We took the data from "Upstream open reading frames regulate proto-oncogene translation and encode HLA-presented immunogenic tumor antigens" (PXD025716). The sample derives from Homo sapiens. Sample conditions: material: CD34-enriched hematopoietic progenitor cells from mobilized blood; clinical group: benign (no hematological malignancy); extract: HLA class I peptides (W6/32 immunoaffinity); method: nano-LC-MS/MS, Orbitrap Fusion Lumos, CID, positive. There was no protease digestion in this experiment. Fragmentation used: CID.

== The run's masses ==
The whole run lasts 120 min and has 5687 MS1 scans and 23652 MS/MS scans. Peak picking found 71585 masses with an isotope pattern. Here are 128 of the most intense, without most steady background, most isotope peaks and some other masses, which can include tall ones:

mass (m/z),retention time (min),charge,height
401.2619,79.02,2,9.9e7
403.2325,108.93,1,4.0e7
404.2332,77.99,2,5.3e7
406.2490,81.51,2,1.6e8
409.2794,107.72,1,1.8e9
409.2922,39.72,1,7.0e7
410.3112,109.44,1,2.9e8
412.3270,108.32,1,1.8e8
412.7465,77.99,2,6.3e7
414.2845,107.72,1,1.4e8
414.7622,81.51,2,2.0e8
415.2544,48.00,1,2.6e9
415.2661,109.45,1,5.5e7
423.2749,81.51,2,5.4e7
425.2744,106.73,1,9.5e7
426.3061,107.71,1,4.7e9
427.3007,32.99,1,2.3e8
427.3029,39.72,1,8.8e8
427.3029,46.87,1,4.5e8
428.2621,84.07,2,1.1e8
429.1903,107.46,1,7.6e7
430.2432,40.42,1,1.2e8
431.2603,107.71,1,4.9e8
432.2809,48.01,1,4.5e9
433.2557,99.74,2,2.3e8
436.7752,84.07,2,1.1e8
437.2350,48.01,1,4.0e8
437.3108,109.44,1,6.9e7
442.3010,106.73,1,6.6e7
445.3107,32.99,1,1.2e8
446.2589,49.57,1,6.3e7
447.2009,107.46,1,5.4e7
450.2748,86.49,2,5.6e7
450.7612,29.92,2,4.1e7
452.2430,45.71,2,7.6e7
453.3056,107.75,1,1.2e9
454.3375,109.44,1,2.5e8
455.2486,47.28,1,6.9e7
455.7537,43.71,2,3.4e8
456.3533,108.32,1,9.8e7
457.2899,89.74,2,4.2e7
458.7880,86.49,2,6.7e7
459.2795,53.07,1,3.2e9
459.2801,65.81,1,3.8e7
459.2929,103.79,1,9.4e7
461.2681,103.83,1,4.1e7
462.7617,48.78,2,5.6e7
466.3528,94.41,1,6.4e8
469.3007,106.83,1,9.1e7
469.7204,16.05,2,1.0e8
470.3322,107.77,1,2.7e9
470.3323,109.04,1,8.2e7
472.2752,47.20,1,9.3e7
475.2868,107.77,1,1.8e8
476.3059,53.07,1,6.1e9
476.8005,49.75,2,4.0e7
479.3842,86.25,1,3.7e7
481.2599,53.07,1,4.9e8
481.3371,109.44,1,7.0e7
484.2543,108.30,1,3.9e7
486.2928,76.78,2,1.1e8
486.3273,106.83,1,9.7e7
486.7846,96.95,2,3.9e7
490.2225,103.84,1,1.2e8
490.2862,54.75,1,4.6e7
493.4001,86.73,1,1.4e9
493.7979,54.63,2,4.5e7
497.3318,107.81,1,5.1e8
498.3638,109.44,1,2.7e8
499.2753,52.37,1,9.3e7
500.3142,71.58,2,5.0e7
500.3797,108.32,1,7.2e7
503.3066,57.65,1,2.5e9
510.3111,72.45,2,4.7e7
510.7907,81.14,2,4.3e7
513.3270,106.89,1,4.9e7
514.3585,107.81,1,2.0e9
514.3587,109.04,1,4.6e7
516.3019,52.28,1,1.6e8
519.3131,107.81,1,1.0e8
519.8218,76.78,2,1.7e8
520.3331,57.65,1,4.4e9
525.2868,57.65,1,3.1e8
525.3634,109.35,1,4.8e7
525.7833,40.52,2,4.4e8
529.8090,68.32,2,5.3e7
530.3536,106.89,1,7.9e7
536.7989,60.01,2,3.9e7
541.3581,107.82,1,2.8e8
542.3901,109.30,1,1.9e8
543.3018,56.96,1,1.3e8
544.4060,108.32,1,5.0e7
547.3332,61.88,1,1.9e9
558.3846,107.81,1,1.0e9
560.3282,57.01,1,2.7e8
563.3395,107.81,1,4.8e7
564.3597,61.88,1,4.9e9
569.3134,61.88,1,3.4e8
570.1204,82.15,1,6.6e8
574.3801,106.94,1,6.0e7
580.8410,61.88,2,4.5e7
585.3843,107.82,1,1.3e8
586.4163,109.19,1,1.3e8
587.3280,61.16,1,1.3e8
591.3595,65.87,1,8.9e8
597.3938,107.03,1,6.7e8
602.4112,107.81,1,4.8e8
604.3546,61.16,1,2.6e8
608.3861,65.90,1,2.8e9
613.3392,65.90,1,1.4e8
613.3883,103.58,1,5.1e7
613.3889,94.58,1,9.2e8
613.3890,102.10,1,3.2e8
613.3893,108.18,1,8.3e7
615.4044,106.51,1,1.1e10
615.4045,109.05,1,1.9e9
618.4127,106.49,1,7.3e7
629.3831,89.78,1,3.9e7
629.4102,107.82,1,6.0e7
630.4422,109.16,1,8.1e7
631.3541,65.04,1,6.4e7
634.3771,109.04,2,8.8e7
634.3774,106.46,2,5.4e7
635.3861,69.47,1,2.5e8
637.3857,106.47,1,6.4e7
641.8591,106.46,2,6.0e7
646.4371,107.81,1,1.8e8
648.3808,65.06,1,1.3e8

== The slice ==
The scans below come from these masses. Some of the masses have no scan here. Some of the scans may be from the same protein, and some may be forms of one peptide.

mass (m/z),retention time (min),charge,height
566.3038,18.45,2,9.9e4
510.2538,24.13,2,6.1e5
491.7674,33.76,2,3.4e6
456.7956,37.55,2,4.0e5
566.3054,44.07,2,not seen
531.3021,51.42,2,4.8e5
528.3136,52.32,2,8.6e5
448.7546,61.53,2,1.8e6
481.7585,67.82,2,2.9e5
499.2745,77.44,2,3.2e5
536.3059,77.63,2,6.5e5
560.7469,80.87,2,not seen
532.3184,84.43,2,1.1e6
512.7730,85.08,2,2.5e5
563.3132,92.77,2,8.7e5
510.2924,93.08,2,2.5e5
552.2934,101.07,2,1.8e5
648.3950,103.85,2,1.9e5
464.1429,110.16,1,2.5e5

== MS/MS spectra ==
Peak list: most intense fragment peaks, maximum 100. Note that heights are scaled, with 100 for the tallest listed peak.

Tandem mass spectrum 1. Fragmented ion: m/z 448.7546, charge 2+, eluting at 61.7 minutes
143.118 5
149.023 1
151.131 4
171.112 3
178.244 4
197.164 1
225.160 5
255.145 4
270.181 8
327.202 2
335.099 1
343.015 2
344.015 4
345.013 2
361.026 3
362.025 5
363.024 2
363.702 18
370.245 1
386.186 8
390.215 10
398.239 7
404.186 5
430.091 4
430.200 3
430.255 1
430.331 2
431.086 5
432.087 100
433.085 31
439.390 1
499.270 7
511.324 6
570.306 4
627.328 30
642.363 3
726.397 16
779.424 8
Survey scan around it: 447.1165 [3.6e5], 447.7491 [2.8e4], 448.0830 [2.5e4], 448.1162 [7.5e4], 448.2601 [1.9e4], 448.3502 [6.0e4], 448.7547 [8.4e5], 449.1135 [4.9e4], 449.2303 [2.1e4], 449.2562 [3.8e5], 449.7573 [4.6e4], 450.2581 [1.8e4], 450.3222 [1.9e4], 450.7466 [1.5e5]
Fragment annotation: {"y2 +HV": 255.145, "y3 +M": 386.186, "y4 +L": 499.270, "y5 +A": 570.306, "y6 +G": 627.328, "y7 +V": 726.397, "y7 2+": 363.702, "b2 +GL": 171.112, "b3 +V": 270.181, "b4 +G": 327.202, "b5 +A": 398.239, "b6 +L": 511.324, "b7 +M": 642.363, "b8 +H": 779.424, "b8 2+": 390.215, "a2": 143.118, "a5": 370.245}
Putative IDs:
1) GLVGALMHV (0.99)
Source protein: Actin nucleation-promoting factor WAS (WAS, P42768)

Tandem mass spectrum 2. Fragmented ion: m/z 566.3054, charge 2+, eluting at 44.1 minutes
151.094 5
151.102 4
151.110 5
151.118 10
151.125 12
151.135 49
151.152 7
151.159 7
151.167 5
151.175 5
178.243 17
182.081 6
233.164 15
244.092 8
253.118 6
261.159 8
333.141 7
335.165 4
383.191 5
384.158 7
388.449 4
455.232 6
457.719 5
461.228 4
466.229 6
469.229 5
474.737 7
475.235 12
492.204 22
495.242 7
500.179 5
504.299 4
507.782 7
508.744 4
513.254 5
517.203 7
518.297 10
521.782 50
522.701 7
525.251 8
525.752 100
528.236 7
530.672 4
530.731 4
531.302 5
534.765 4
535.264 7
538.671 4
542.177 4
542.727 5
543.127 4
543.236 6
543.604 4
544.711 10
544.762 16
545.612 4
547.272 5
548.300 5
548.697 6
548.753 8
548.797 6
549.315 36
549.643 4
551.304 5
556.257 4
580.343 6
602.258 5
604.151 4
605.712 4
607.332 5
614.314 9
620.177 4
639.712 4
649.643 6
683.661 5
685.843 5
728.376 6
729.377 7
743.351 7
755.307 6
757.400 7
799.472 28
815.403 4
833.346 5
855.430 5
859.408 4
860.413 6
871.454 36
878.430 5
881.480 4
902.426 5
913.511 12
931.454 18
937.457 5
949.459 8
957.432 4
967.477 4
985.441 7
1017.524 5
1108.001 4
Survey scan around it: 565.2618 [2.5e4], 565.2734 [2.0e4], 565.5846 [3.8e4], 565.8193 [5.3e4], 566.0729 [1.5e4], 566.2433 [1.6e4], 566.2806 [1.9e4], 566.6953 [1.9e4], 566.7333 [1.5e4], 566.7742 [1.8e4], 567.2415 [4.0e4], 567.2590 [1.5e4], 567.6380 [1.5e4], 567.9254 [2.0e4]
Fragment annotation: {"y3 +NEA": 333.141, "y6 +PAL": 614.314, "y7 +E": 743.351, "y8 +K": 871.454, "b2 +FL": 261.159, "b4 +KE": 518.297, "b7 +PAL": 799.472, "b8 +N": 913.511, "b9 2+ +E": 521.782, "a2": 233.164}
Putative IDs:
1) FLKEPALNEA (0.99)
Source protein: Proteasome activator complex subunit 1 (PSME1, Q06323)

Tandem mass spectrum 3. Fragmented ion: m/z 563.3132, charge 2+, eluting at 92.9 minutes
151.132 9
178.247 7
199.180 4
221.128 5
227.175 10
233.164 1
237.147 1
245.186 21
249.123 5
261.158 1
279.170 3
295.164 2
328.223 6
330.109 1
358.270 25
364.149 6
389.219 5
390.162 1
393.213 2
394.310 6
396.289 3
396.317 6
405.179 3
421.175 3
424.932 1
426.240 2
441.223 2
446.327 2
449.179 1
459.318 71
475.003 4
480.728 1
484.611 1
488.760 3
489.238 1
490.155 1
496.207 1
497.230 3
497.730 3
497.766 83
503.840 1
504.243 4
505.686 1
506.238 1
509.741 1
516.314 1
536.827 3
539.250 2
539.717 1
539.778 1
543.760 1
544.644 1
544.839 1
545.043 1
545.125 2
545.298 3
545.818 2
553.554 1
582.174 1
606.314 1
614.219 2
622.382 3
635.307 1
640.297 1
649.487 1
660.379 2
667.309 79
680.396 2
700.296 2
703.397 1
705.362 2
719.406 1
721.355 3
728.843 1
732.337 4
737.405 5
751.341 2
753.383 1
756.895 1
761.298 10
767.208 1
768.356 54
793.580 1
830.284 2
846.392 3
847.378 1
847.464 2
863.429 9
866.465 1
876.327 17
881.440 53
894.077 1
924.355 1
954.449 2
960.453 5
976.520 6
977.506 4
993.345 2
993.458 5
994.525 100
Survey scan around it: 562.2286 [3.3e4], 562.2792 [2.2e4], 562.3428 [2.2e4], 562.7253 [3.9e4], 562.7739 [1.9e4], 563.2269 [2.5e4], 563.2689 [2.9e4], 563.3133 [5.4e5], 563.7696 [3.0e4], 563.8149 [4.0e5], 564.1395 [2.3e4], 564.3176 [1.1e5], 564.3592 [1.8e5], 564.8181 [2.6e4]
Fragment annotation: {"y2 +LI": 245.186, "y3 +L": 358.270, "y4 +T": 459.318, "y5 +Y": 622.382, "y6 +D": 737.405, "b2 +FL": 261.158, "b3 +Q": 389.219, "b4 +D": 504.243, "b5 +Y": 667.309, "b6 +T": 768.356, "b7 +L": 881.440, "b8 +L": 994.525, "y2-H2O": 227.175, "b7-H2O": 863.429, "b8-H2O": 976.520, "b8-NH3": 977.506, "a2": 233.164, "int. TLL": 328.223}
Putative IDs:
1) FLQDYTLLI (0.99)
Source protein: SUMO-activating enzyme subunit 2 (UBA2, Q9UBT2)

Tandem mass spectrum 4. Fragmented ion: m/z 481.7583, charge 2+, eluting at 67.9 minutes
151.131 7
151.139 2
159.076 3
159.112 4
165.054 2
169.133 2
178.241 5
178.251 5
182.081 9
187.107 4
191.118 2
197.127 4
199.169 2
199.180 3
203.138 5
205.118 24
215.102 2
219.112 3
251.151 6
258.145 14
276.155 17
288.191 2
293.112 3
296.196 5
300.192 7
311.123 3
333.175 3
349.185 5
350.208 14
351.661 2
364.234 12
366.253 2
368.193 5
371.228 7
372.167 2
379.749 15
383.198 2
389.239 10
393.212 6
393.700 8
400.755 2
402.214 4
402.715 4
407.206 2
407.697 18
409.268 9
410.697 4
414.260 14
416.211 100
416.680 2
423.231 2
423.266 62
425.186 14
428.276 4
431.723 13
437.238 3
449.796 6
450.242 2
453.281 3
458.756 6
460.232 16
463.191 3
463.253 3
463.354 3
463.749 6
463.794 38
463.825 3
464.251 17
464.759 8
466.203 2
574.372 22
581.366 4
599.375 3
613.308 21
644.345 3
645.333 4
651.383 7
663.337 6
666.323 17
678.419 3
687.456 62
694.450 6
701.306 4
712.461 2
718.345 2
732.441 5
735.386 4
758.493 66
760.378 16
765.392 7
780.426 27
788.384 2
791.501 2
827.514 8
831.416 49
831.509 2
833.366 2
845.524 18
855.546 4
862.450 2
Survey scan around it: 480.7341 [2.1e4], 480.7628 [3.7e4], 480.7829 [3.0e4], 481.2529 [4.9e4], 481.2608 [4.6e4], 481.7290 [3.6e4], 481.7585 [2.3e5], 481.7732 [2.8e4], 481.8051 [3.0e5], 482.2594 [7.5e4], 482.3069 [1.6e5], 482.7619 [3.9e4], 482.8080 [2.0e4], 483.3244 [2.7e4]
Fragment annotation: {"y2 +AL": 203.138, "y3 +F": 350.208, "b3 +SHF": 372.167, "b5 +LQ": 613.308, "b6 +F": 760.378, "b7 +A": 831.416, "b7 2+": 416.211, "b7-H2O 2+": 407.206, "b7-NH3 2+": 407.697}
Putative IDs:
1) SHFLQFAL (0.90)
Source protein: Delta(14)-sterol reductase LBR (LBR, Q14739)
Probable second peptide in the scan: IHIPIIASV, charge 2, m/z 481.80; its peaks: y2 205.118, b2 251.151, y3 276.155, b3 364.234, y4 389.239, b5 574.372, y6 599.375, b6 687.456, y7 712.461, b7 758.493, b8 845.524

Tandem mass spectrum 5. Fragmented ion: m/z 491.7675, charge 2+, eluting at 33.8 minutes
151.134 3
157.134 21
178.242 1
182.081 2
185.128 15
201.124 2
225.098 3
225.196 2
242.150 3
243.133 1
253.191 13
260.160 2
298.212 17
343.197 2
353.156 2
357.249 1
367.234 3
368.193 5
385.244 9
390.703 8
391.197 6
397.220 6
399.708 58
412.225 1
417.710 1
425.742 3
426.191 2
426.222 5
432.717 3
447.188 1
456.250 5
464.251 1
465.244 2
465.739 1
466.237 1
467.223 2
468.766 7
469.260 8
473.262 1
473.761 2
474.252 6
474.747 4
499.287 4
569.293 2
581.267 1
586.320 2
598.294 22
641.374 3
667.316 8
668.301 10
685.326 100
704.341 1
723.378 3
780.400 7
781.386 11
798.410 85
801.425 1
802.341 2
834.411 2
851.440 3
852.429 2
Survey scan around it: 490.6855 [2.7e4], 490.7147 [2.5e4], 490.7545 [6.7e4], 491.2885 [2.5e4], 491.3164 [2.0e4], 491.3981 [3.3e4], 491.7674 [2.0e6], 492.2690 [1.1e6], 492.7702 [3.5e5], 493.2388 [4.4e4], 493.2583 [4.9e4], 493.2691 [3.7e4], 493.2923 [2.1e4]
Fragment annotation: {"y2 +QL": 260.160, "y3 +H": 397.220, "y5 +NS": 598.294, "y6 +S": 685.326, "y7 +I": 798.410, "y7 2+": 399.708, "y8 2+ +L": 456.250, "b2 +AL": 185.128, "b3 +I": 298.212, "b4 +S": 385.244, "b5 +N": 499.287, "b6 +S": 586.320, "b7 +H": 723.378, "b8 +Q": 851.440, "b8 2+": 426.222, "y2-H2O": 242.150, "y2-NH3": 243.133, "y4-H2O": 466.237, "y4-NH3": 467.223, "y5-NH3": 581.267, "y6-H2O": 667.316, "y6-NH3": 668.301, "y7-H2O": 780.400, "y7-NH3": 781.386, "y7-H2O 2+": 390.703, "y7-NH3 2+": 391.197, "b4-H2O": 367.234, "b6-NH3": 569.293, "b8-NH3": 834.411, "b8-NH3 2+": 417.710, "a2": 157.134, "a4": 357.249, "int. IS": 201.124, "int. SH": 225.098, "int. SHQ": 353.156}
Putative IDs:
1) ALISNSHQL (0.99)
Source protein: Transcription factor Maf (MAF, O75444)

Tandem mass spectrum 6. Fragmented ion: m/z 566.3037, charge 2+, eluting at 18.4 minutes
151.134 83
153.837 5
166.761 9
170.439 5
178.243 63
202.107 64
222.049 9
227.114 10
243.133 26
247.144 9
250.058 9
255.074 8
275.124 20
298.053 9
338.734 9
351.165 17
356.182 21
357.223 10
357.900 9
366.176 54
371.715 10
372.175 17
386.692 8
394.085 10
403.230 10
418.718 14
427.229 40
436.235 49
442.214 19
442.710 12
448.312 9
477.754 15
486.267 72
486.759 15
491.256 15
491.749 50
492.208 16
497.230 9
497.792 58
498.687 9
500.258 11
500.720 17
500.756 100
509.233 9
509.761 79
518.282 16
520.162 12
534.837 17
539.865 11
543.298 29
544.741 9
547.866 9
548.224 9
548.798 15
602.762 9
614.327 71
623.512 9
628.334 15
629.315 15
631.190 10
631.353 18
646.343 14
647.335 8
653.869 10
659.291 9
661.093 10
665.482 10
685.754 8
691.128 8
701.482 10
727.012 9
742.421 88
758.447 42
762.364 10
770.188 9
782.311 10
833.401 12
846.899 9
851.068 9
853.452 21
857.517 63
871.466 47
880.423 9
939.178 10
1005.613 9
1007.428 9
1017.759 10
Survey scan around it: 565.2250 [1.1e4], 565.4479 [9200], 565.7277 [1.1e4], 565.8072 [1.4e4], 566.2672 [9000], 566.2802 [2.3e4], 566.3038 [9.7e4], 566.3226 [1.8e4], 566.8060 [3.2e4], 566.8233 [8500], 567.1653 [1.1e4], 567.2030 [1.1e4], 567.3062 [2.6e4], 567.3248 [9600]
Fragment annotation: {"y4": 518.282, "y5 +Q": 646.343, "b3 +SRI": 357.223, "b4 +E": 486.267, "b5 +Q": 614.327, "b6 +K": 742.421, "b6 2+": 371.715, "b7 +E": 871.466, "b7 2+": 436.235, "b8 2+ +E": 500.756, "y2-H2O": 243.133, "y3-H2O": 372.175, "y5-H2O": 628.334, "y5-NH3": 629.315, "b2-NH3": 227.114, "b7-H2O": 853.452, "b7-H2O 2+": 427.229, "b8-H2O 2+": 491.749}
Putative IDs:
1) SRIEQKEEL (0.99)
Source protein: SUMO-activating enzyme subunit 2 (UBA2, Q9UBT2)

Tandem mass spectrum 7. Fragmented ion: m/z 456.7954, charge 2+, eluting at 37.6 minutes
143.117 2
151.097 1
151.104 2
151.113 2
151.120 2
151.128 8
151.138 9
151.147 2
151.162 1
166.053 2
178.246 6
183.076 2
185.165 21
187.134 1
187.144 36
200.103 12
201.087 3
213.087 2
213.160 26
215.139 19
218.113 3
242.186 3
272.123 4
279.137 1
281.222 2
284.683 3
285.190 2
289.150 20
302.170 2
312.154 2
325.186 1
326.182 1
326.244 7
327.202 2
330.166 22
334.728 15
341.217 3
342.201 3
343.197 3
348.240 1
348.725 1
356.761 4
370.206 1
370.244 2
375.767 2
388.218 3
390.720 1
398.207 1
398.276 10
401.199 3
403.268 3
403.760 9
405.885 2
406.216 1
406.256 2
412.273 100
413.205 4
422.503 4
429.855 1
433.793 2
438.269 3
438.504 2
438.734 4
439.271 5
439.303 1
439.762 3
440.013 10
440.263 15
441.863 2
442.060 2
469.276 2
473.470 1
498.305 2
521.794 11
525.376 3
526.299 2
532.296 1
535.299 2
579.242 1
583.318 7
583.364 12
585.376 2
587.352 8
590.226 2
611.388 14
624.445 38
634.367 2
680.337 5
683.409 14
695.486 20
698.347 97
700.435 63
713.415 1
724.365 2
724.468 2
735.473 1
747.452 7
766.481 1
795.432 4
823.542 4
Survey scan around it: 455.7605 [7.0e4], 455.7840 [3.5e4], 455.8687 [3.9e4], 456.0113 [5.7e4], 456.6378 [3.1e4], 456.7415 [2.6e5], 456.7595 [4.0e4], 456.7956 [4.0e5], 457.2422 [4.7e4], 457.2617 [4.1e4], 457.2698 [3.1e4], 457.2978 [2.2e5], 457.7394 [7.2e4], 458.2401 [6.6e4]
Fragment annotation: {"y2 +QA": 218.113, "y3 +A": 289.150, "y4 +V": 388.218, "y6 +KA": 587.352, "y7 +L": 700.435, "b2 +VL": 213.160, "b3 +L": 326.244, "b5 +KA": 525.376, "b6 +V": 624.445, "b7 +A": 695.486, "b7 2+": 348.240, "b8 +Q": 823.542, "b8 2+": 412.273, "y2-H2O": 200.103, "y2-NH3": 201.087, "y3-NH3": 272.123, "y4-H2O": 370.206, "y7-NH3": 683.409, "b8-H2O 2+": 403.268, "b8-NH3 2+": 403.760, "a2": 185.165, "int. LK": 242.186, "int. KAVA": 370.244}
Putative IDs:
1) VLLKAVAQA (0.99)
Source protein: DNA ligase 1 (LIG1, P18858)
Probable second peptide in the scan: TLDGSLHAV, charge 2, m/z 456.74; its peaks: b2 215.139, y3 326.182, b3 330.166, y5 526.299, y6 583.318, y7 698.347, b7 724.365

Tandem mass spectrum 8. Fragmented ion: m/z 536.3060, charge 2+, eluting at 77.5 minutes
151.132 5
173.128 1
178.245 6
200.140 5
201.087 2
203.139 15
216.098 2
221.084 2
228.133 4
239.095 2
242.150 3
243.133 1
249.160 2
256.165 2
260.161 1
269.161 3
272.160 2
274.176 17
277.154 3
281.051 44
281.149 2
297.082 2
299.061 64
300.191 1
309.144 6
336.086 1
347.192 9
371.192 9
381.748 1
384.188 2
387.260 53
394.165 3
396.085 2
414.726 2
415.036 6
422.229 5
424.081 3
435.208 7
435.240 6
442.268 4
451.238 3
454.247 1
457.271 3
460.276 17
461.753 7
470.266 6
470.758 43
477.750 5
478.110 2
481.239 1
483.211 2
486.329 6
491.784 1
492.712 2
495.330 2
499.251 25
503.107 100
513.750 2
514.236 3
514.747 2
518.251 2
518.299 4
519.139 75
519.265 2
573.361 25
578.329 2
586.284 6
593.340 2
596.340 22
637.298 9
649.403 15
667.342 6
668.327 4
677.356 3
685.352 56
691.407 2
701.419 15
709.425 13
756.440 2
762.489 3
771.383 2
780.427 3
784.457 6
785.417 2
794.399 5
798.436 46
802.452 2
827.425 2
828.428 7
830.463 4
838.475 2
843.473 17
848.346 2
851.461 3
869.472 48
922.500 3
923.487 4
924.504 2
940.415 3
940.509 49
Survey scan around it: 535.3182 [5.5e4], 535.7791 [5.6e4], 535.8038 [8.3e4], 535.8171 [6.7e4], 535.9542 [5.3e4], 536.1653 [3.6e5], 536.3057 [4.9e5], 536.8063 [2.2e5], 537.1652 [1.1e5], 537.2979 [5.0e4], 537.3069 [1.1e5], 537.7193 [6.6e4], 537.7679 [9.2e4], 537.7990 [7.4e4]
Fragment annotation: {"y2 +AL": 203.139, "y3 +A": 274.176, "y4 +L": 387.260, "y5 +V": 486.329, "y6 +S": 573.361, "y7 +Q": 701.419, "y8 +E": 830.463, "b3 +GLA": 242.150, "b4 +E": 371.192, "b5 +Q": 499.251, "b6 +S": 586.284, "b7 +V": 685.352, "b8 +L": 798.436, "b9 +A": 869.472, "b10 +A": 940.509, "y3-H2O": 256.165, "b5-H2O": 481.239, "b7-H2O": 667.342, "b7-NH3": 668.327, "b8-H2O": 780.427, "b9-H2O": 851.461, "b10-H2O": 922.500, "b10-NH3": 923.487, "int. SVL": 300.191}
Putative IDs:
1) GLAEQSVLAAL (0.99)
Source protein: DNA ligase 1 (LIG1, P18858)

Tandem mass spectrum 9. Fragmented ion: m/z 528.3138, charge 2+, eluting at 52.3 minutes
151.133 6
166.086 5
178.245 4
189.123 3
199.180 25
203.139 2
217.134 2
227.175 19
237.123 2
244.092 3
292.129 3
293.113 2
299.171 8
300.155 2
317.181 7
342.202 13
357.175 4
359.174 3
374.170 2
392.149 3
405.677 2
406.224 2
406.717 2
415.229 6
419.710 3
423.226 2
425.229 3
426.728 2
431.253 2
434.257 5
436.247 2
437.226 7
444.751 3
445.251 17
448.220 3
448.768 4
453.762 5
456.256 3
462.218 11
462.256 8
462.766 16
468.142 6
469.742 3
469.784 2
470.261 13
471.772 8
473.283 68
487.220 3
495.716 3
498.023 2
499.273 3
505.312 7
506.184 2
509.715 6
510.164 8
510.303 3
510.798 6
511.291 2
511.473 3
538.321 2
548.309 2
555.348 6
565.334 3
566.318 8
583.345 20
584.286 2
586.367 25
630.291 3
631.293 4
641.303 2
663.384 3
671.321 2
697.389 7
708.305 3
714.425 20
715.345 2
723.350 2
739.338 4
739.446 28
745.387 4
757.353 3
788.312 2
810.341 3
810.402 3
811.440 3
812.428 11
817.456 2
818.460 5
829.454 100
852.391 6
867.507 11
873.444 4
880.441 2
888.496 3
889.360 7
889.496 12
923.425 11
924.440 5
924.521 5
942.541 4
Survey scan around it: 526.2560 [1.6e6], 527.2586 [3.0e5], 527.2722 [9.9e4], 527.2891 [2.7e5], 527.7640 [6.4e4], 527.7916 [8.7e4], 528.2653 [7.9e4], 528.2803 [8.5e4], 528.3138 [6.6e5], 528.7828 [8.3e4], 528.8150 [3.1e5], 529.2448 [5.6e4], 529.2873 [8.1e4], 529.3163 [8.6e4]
Fragment annotation: {"y2 +GI": 189.123, "y3 +Q": 317.181, "y4 +R": 473.283, "y5 +I": 586.367, "y6 +Q": 714.425, "y7 +D": 829.454, "y7 2+": 415.229, "y8 +L": 942.541, "y8 2+": 471.772, "b2 +LL": 227.175, "b3 +D": 342.202, "b4 +Q": 470.261, "b5 +I": 583.345, "b6 +R": 739.446, "b7 +Q": 867.507, "b7 2+": 434.257, "b8 +G": 924.521, "b8 2+": 462.766, "y3-H2O": 299.171, "y3-NH3": 300.155, "y4-NH3": 456.256, "y7-H2O": 811.440, "y7-NH3": 812.428, "y7-H2O 2+": 406.224, "y7-NH3 2+": 406.717, "b5-H2O": 565.334, "b5-NH3": 566.318, "b8-H2O 2+": 453.762, "a2": 199.180, "a5": 555.348, "int. DQ": 244.092, "int. LDQ": 357.175}
Putative IDs:
1) LLDQIRQGI (0.99)
Source protein: Actin nucleation-promoting factor WAS (WAS, P42768) (or a close relative)

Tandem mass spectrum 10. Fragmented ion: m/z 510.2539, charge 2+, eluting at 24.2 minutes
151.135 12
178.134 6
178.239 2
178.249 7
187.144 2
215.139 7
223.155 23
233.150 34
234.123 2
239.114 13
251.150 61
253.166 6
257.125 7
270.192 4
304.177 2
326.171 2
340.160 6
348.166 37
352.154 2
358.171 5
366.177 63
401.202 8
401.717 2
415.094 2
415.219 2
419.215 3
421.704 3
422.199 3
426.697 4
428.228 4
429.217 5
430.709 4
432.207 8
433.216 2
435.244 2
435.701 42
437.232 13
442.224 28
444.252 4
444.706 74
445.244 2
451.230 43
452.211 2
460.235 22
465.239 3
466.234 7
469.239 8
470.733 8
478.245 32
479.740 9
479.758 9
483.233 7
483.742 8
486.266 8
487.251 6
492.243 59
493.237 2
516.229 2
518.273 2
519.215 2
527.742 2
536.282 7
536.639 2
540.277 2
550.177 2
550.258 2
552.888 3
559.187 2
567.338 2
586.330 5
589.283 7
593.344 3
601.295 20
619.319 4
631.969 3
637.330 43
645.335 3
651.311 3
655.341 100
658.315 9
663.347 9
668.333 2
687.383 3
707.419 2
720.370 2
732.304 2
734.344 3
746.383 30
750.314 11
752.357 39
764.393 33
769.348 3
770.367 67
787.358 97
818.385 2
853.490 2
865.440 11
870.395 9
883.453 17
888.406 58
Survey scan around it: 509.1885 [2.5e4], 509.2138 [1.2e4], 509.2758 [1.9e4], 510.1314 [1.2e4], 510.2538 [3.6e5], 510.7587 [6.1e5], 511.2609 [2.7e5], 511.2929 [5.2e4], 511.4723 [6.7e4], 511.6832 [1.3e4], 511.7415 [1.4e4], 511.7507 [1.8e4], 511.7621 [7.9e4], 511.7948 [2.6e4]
Fragment annotation: {"y2 +TL": 233.150, "y4 +GE": 419.215, "y7 +SED": 750.314, "b2 +IR": 270.192, "b4 +SE": 486.266, "b5 +D": 601.295, "b6 +G": 658.315, "b7 +E": 787.358, "b8 +T": 888.406, "b8 2+": 444.706, "y2-H2O": 215.139, "y4-H2O": 401.202, "y5-H2O": 516.229, "y7-H2O": 732.304, "b2-NH3": 253.166, "b4-NH3": 469.239, "b7-H2O": 769.348, "b8-H2O": 870.395, "b8-H2O 2+": 435.701}
Putative IDs:
1) IRSEDGETL (0.99)
Source protein: Ras-related protein Rab-37 (RAB37, Q96AX2)
Probable second peptide in the scan: HLDPSLTHT, charge 2, m/z 510.76; its peaks: b2 251.150, y2 257.125, y3 358.171, b3 366.177, b5 550.258, y6 655.341, b6 663.347, b7 764.393, y7 770.367, y8 883.453

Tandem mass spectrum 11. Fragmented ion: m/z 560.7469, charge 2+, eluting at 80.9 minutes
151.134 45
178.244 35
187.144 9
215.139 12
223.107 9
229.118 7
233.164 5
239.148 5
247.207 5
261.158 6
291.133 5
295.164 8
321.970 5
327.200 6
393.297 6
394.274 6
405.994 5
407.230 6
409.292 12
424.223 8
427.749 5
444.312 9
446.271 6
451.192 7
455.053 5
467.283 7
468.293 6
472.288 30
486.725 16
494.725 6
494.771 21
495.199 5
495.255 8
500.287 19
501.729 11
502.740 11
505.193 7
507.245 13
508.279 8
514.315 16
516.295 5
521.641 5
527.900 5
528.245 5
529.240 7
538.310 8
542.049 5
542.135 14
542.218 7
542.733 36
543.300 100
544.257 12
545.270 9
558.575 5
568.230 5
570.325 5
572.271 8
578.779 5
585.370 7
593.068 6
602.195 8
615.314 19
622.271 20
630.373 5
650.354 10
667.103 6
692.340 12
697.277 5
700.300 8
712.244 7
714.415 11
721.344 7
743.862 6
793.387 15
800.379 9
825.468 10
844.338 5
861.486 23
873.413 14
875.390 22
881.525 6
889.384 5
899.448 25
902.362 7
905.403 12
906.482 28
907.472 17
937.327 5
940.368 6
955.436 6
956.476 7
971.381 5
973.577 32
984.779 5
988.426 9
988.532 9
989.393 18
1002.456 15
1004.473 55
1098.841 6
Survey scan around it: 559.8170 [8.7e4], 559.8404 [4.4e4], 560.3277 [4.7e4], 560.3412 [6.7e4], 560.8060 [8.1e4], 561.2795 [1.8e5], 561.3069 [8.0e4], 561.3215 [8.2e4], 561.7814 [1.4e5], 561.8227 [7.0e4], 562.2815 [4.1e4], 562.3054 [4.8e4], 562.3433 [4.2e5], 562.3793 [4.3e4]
Fragment annotation: {"y5": 568.230, "y6 +E": 697.277, "y7 +F": 844.338, "b3 +YLF": 424.223, "b5 +EM[Oxidation]": 700.300, "b7 +DS": 902.362, "b8 +S": 989.393, "b8-H2O": 971.381}
Putative IDs:
1) YLFEM[Oxidation]DSSL (0.90)
Source protein: Cation-dependent mannose-6-phosphate receptor (M6PR, P20645)
Probable second peptide in the scan: TLWVDPYEV, charge 2, m/z 561.28; its peaks: b2 215.139, b4 500.287, y4 507.245, b5 615.314, y5 622.271, y6 721.344, b8 1004.473

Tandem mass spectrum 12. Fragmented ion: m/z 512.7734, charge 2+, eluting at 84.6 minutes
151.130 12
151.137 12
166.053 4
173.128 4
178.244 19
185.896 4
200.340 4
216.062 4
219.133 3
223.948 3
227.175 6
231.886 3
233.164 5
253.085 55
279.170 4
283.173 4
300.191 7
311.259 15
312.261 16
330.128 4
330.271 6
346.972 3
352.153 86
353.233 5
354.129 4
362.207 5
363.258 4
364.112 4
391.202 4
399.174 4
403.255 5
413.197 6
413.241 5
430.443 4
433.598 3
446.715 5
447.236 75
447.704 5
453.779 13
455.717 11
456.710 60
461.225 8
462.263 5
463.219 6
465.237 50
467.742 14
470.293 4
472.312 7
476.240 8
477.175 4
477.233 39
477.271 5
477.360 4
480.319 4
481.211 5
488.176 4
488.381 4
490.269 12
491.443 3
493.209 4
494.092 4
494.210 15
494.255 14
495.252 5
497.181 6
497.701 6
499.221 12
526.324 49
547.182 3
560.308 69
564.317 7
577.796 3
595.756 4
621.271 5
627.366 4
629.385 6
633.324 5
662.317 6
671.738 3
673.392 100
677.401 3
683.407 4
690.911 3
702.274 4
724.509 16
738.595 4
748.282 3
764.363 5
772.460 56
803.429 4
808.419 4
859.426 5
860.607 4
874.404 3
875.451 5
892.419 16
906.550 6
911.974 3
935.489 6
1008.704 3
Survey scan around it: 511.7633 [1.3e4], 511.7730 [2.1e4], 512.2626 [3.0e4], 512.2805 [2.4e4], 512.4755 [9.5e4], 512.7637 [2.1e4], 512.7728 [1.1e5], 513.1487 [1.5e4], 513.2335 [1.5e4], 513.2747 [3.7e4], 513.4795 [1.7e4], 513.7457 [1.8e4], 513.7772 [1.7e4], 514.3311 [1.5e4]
Fragment annotation: {"y1 +M[Oxidation]": 166.053, "y2 +S": 253.085, "y3 +V": 352.153, "y4 +F": 499.221, "b2 +IL": 227.175, "b4 +AD": 413.241, "b5 +I": 526.324, "b6 +F": 673.392, "b7 +V": 772.460, "y4-H2O": 481.211}
Putative IDs:
1) ILADIFVSM[Oxidation] (0.99)
Source protein: Alpha-protein kinase 1 (ALPK1, Q96QP1)

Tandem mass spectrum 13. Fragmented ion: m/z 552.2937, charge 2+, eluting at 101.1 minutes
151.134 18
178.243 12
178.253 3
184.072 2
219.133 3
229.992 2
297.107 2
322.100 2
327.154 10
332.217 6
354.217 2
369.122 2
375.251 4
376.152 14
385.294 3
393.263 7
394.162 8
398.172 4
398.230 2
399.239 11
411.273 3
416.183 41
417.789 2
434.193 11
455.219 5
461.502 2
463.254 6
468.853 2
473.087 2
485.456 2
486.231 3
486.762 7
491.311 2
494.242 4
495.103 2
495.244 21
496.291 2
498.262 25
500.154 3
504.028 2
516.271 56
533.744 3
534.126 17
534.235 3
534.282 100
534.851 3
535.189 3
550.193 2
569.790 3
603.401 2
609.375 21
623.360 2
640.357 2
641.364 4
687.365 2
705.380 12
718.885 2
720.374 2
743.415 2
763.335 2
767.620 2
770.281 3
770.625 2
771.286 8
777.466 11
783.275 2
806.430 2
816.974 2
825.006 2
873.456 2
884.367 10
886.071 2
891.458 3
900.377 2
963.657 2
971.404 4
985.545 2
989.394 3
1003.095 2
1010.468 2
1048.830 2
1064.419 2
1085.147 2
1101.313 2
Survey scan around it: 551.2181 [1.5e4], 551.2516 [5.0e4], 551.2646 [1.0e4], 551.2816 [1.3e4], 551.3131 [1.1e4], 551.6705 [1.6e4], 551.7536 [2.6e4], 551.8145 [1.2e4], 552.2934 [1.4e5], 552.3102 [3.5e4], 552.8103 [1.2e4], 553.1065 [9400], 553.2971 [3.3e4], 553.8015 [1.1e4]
Fragment annotation: no ion series assigned
Putative IDs: no peptide assigned

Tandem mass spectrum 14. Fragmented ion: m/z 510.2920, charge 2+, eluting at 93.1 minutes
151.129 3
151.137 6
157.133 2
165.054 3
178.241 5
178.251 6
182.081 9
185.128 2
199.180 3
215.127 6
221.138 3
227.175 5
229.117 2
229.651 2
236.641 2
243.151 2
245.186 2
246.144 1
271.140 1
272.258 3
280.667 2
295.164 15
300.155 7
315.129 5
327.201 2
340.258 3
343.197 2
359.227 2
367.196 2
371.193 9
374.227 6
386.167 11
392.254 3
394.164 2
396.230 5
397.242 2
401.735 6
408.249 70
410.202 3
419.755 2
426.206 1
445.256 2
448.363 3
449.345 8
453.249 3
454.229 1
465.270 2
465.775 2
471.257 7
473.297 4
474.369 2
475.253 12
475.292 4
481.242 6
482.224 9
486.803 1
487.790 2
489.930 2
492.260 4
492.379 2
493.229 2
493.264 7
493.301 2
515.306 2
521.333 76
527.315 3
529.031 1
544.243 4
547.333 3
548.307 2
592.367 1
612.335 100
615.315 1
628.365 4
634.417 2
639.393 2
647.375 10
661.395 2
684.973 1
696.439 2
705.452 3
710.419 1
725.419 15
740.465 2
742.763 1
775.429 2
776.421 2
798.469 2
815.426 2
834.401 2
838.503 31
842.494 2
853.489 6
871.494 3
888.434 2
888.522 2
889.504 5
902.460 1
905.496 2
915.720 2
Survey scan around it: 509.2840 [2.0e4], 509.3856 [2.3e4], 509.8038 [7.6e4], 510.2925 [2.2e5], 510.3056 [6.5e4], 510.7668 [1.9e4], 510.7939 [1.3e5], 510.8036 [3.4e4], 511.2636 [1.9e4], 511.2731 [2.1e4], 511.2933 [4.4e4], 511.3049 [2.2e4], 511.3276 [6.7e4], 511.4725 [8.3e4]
Fragment annotation: {"y1 +Y": 182.081, "y2 +L": 295.164, "y3 +L": 408.249, "y4 +L": 521.333, "y5 +L": 634.417, "y6 +A": 705.452, "b3 +DAQ": 315.129, "b4 +A": 386.167, "b6 +LL": 612.335, "b7 +L": 725.419, "b8 +L": 838.503, "b5-H2O": 481.242, "b5-NH3": 482.224, "int. AL-CO": 157.133, "int. AL": 185.128, "int. LL-CO": 199.180, "int. LL": 227.175, "int. AQA": 271.140, "int. LLL": 340.258}
Putative IDs:
1) DAQALLLLY (0.99)
Source protein: Ras-related protein Rab-37 (RAB37, Q96AX2)

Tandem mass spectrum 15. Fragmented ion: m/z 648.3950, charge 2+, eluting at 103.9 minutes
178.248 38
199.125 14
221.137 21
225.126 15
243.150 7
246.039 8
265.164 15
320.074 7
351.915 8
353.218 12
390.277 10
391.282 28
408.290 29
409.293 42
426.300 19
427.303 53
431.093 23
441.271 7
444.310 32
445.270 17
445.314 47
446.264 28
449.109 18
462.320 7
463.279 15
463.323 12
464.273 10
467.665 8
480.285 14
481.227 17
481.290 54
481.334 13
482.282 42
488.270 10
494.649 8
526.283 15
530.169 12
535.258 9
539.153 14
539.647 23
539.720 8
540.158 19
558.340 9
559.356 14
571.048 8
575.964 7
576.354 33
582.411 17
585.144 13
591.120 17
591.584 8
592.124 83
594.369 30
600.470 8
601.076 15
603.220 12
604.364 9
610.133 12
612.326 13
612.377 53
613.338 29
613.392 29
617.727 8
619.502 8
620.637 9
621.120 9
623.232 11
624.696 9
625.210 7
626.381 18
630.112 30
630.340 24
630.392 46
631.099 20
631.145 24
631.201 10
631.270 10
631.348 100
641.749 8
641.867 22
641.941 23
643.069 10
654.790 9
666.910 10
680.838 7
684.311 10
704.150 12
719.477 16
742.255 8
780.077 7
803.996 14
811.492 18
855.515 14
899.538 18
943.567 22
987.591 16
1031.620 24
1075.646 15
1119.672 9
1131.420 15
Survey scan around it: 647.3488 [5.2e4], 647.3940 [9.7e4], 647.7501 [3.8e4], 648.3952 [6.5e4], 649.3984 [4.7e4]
Fragment annotation: no ion series assigned
Putative IDs: unidentified

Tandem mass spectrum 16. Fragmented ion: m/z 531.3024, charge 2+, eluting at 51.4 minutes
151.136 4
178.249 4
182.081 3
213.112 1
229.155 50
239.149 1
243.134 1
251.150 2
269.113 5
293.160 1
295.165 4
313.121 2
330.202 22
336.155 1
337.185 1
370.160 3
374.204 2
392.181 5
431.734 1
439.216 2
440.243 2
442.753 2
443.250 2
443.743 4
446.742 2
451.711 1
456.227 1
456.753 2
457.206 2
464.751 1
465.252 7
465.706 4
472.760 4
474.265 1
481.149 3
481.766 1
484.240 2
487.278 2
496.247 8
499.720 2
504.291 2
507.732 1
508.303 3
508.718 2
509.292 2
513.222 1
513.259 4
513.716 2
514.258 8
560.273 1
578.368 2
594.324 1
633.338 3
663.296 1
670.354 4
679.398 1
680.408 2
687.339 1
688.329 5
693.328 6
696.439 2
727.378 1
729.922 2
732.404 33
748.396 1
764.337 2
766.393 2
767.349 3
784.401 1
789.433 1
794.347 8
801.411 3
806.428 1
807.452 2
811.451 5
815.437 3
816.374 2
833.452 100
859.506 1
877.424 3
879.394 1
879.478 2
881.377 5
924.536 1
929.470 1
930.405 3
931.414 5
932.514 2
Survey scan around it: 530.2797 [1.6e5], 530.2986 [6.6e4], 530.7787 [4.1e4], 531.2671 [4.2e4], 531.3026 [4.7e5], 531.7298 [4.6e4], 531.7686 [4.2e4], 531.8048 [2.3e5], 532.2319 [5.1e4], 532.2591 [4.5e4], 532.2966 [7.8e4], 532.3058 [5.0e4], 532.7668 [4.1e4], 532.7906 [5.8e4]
Fragment annotation: {"y2 +PI": 229.155, "y3 +T": 330.202, "y7": 806.428, "y8 2+ +R": 481.766, "b4": 504.291, "b5 +E": 633.338, "b6 +V": 732.404, "b7 +T": 833.452, "y8-H2O 2+": 472.760, "b2-NH3": 239.149, "b7-H2O": 815.437, "b8-H2O 2+": 456.753}
Putative IDs:
1) VRTFEVTPI (0.99)
Source protein: Delta(14)-sterol reductase LBR (LBR, Q14739)

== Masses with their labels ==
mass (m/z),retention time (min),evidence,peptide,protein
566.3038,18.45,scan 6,SRIEQKEEL,UBA2
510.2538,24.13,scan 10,IRSEDGETL,RAB37
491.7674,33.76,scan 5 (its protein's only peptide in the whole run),ALISNSHQL,MAF (rests on one peptide)
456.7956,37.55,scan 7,VLLKAVAQA,LIG1
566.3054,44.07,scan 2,FLKEPALNEA,PSME1
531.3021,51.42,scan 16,VRTFEVTPI,LBR
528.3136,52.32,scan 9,LLDQIRQGI,WAS (or a close relative)
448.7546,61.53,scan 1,GLVGALMHV,WAS
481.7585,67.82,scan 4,SHFLQFAL,LBR
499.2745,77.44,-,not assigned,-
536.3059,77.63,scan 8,GLAEQSVLAAL,LIG1
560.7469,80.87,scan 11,YLFEM[Oxidation]DSSL,M6PR
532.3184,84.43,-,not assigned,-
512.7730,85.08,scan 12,ILADIFVSM[Oxidation],ALPK1
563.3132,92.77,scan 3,FLQDYTLLI,UBA2
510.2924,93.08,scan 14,DAQALLLLY,RAB37
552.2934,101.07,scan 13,not assigned,-
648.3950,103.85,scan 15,not assigned,-
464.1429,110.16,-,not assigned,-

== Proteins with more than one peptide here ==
- Scans 1 and 9: 2 peptides of Actin nucleation-promoting factor WAS (WAS, P42768). These scans cover residues 434-442 and 465-473 of its 502 residues. 1 of the peptides could also come from a close relative.
- Scans 3 and 6: 2 peptides of SUMO-activating enzyme subunit 2 (UBA2, Q9UBT2). These scans cover residues 522-530 and 625-633 of its 640 residues.
- Scans 4 and 16: 2 peptides of Delta(14)-sterol reductase LBR (LBR, Q14739). These scans cover residues 194-202 and 324-331 of its 615 residues.
- Scans 7 and 8: 2 peptides of DNA ligase 1 (LIG1, P18858). These scans cover residues 353-361 and 453-463 of its 919 residues.
- Scans 10 and 14: 2 peptides of Ras-related protein Rab-37 (RAB37, Q96AX2). These scans cover residues 102-110 and 153-161 of its 223 residues.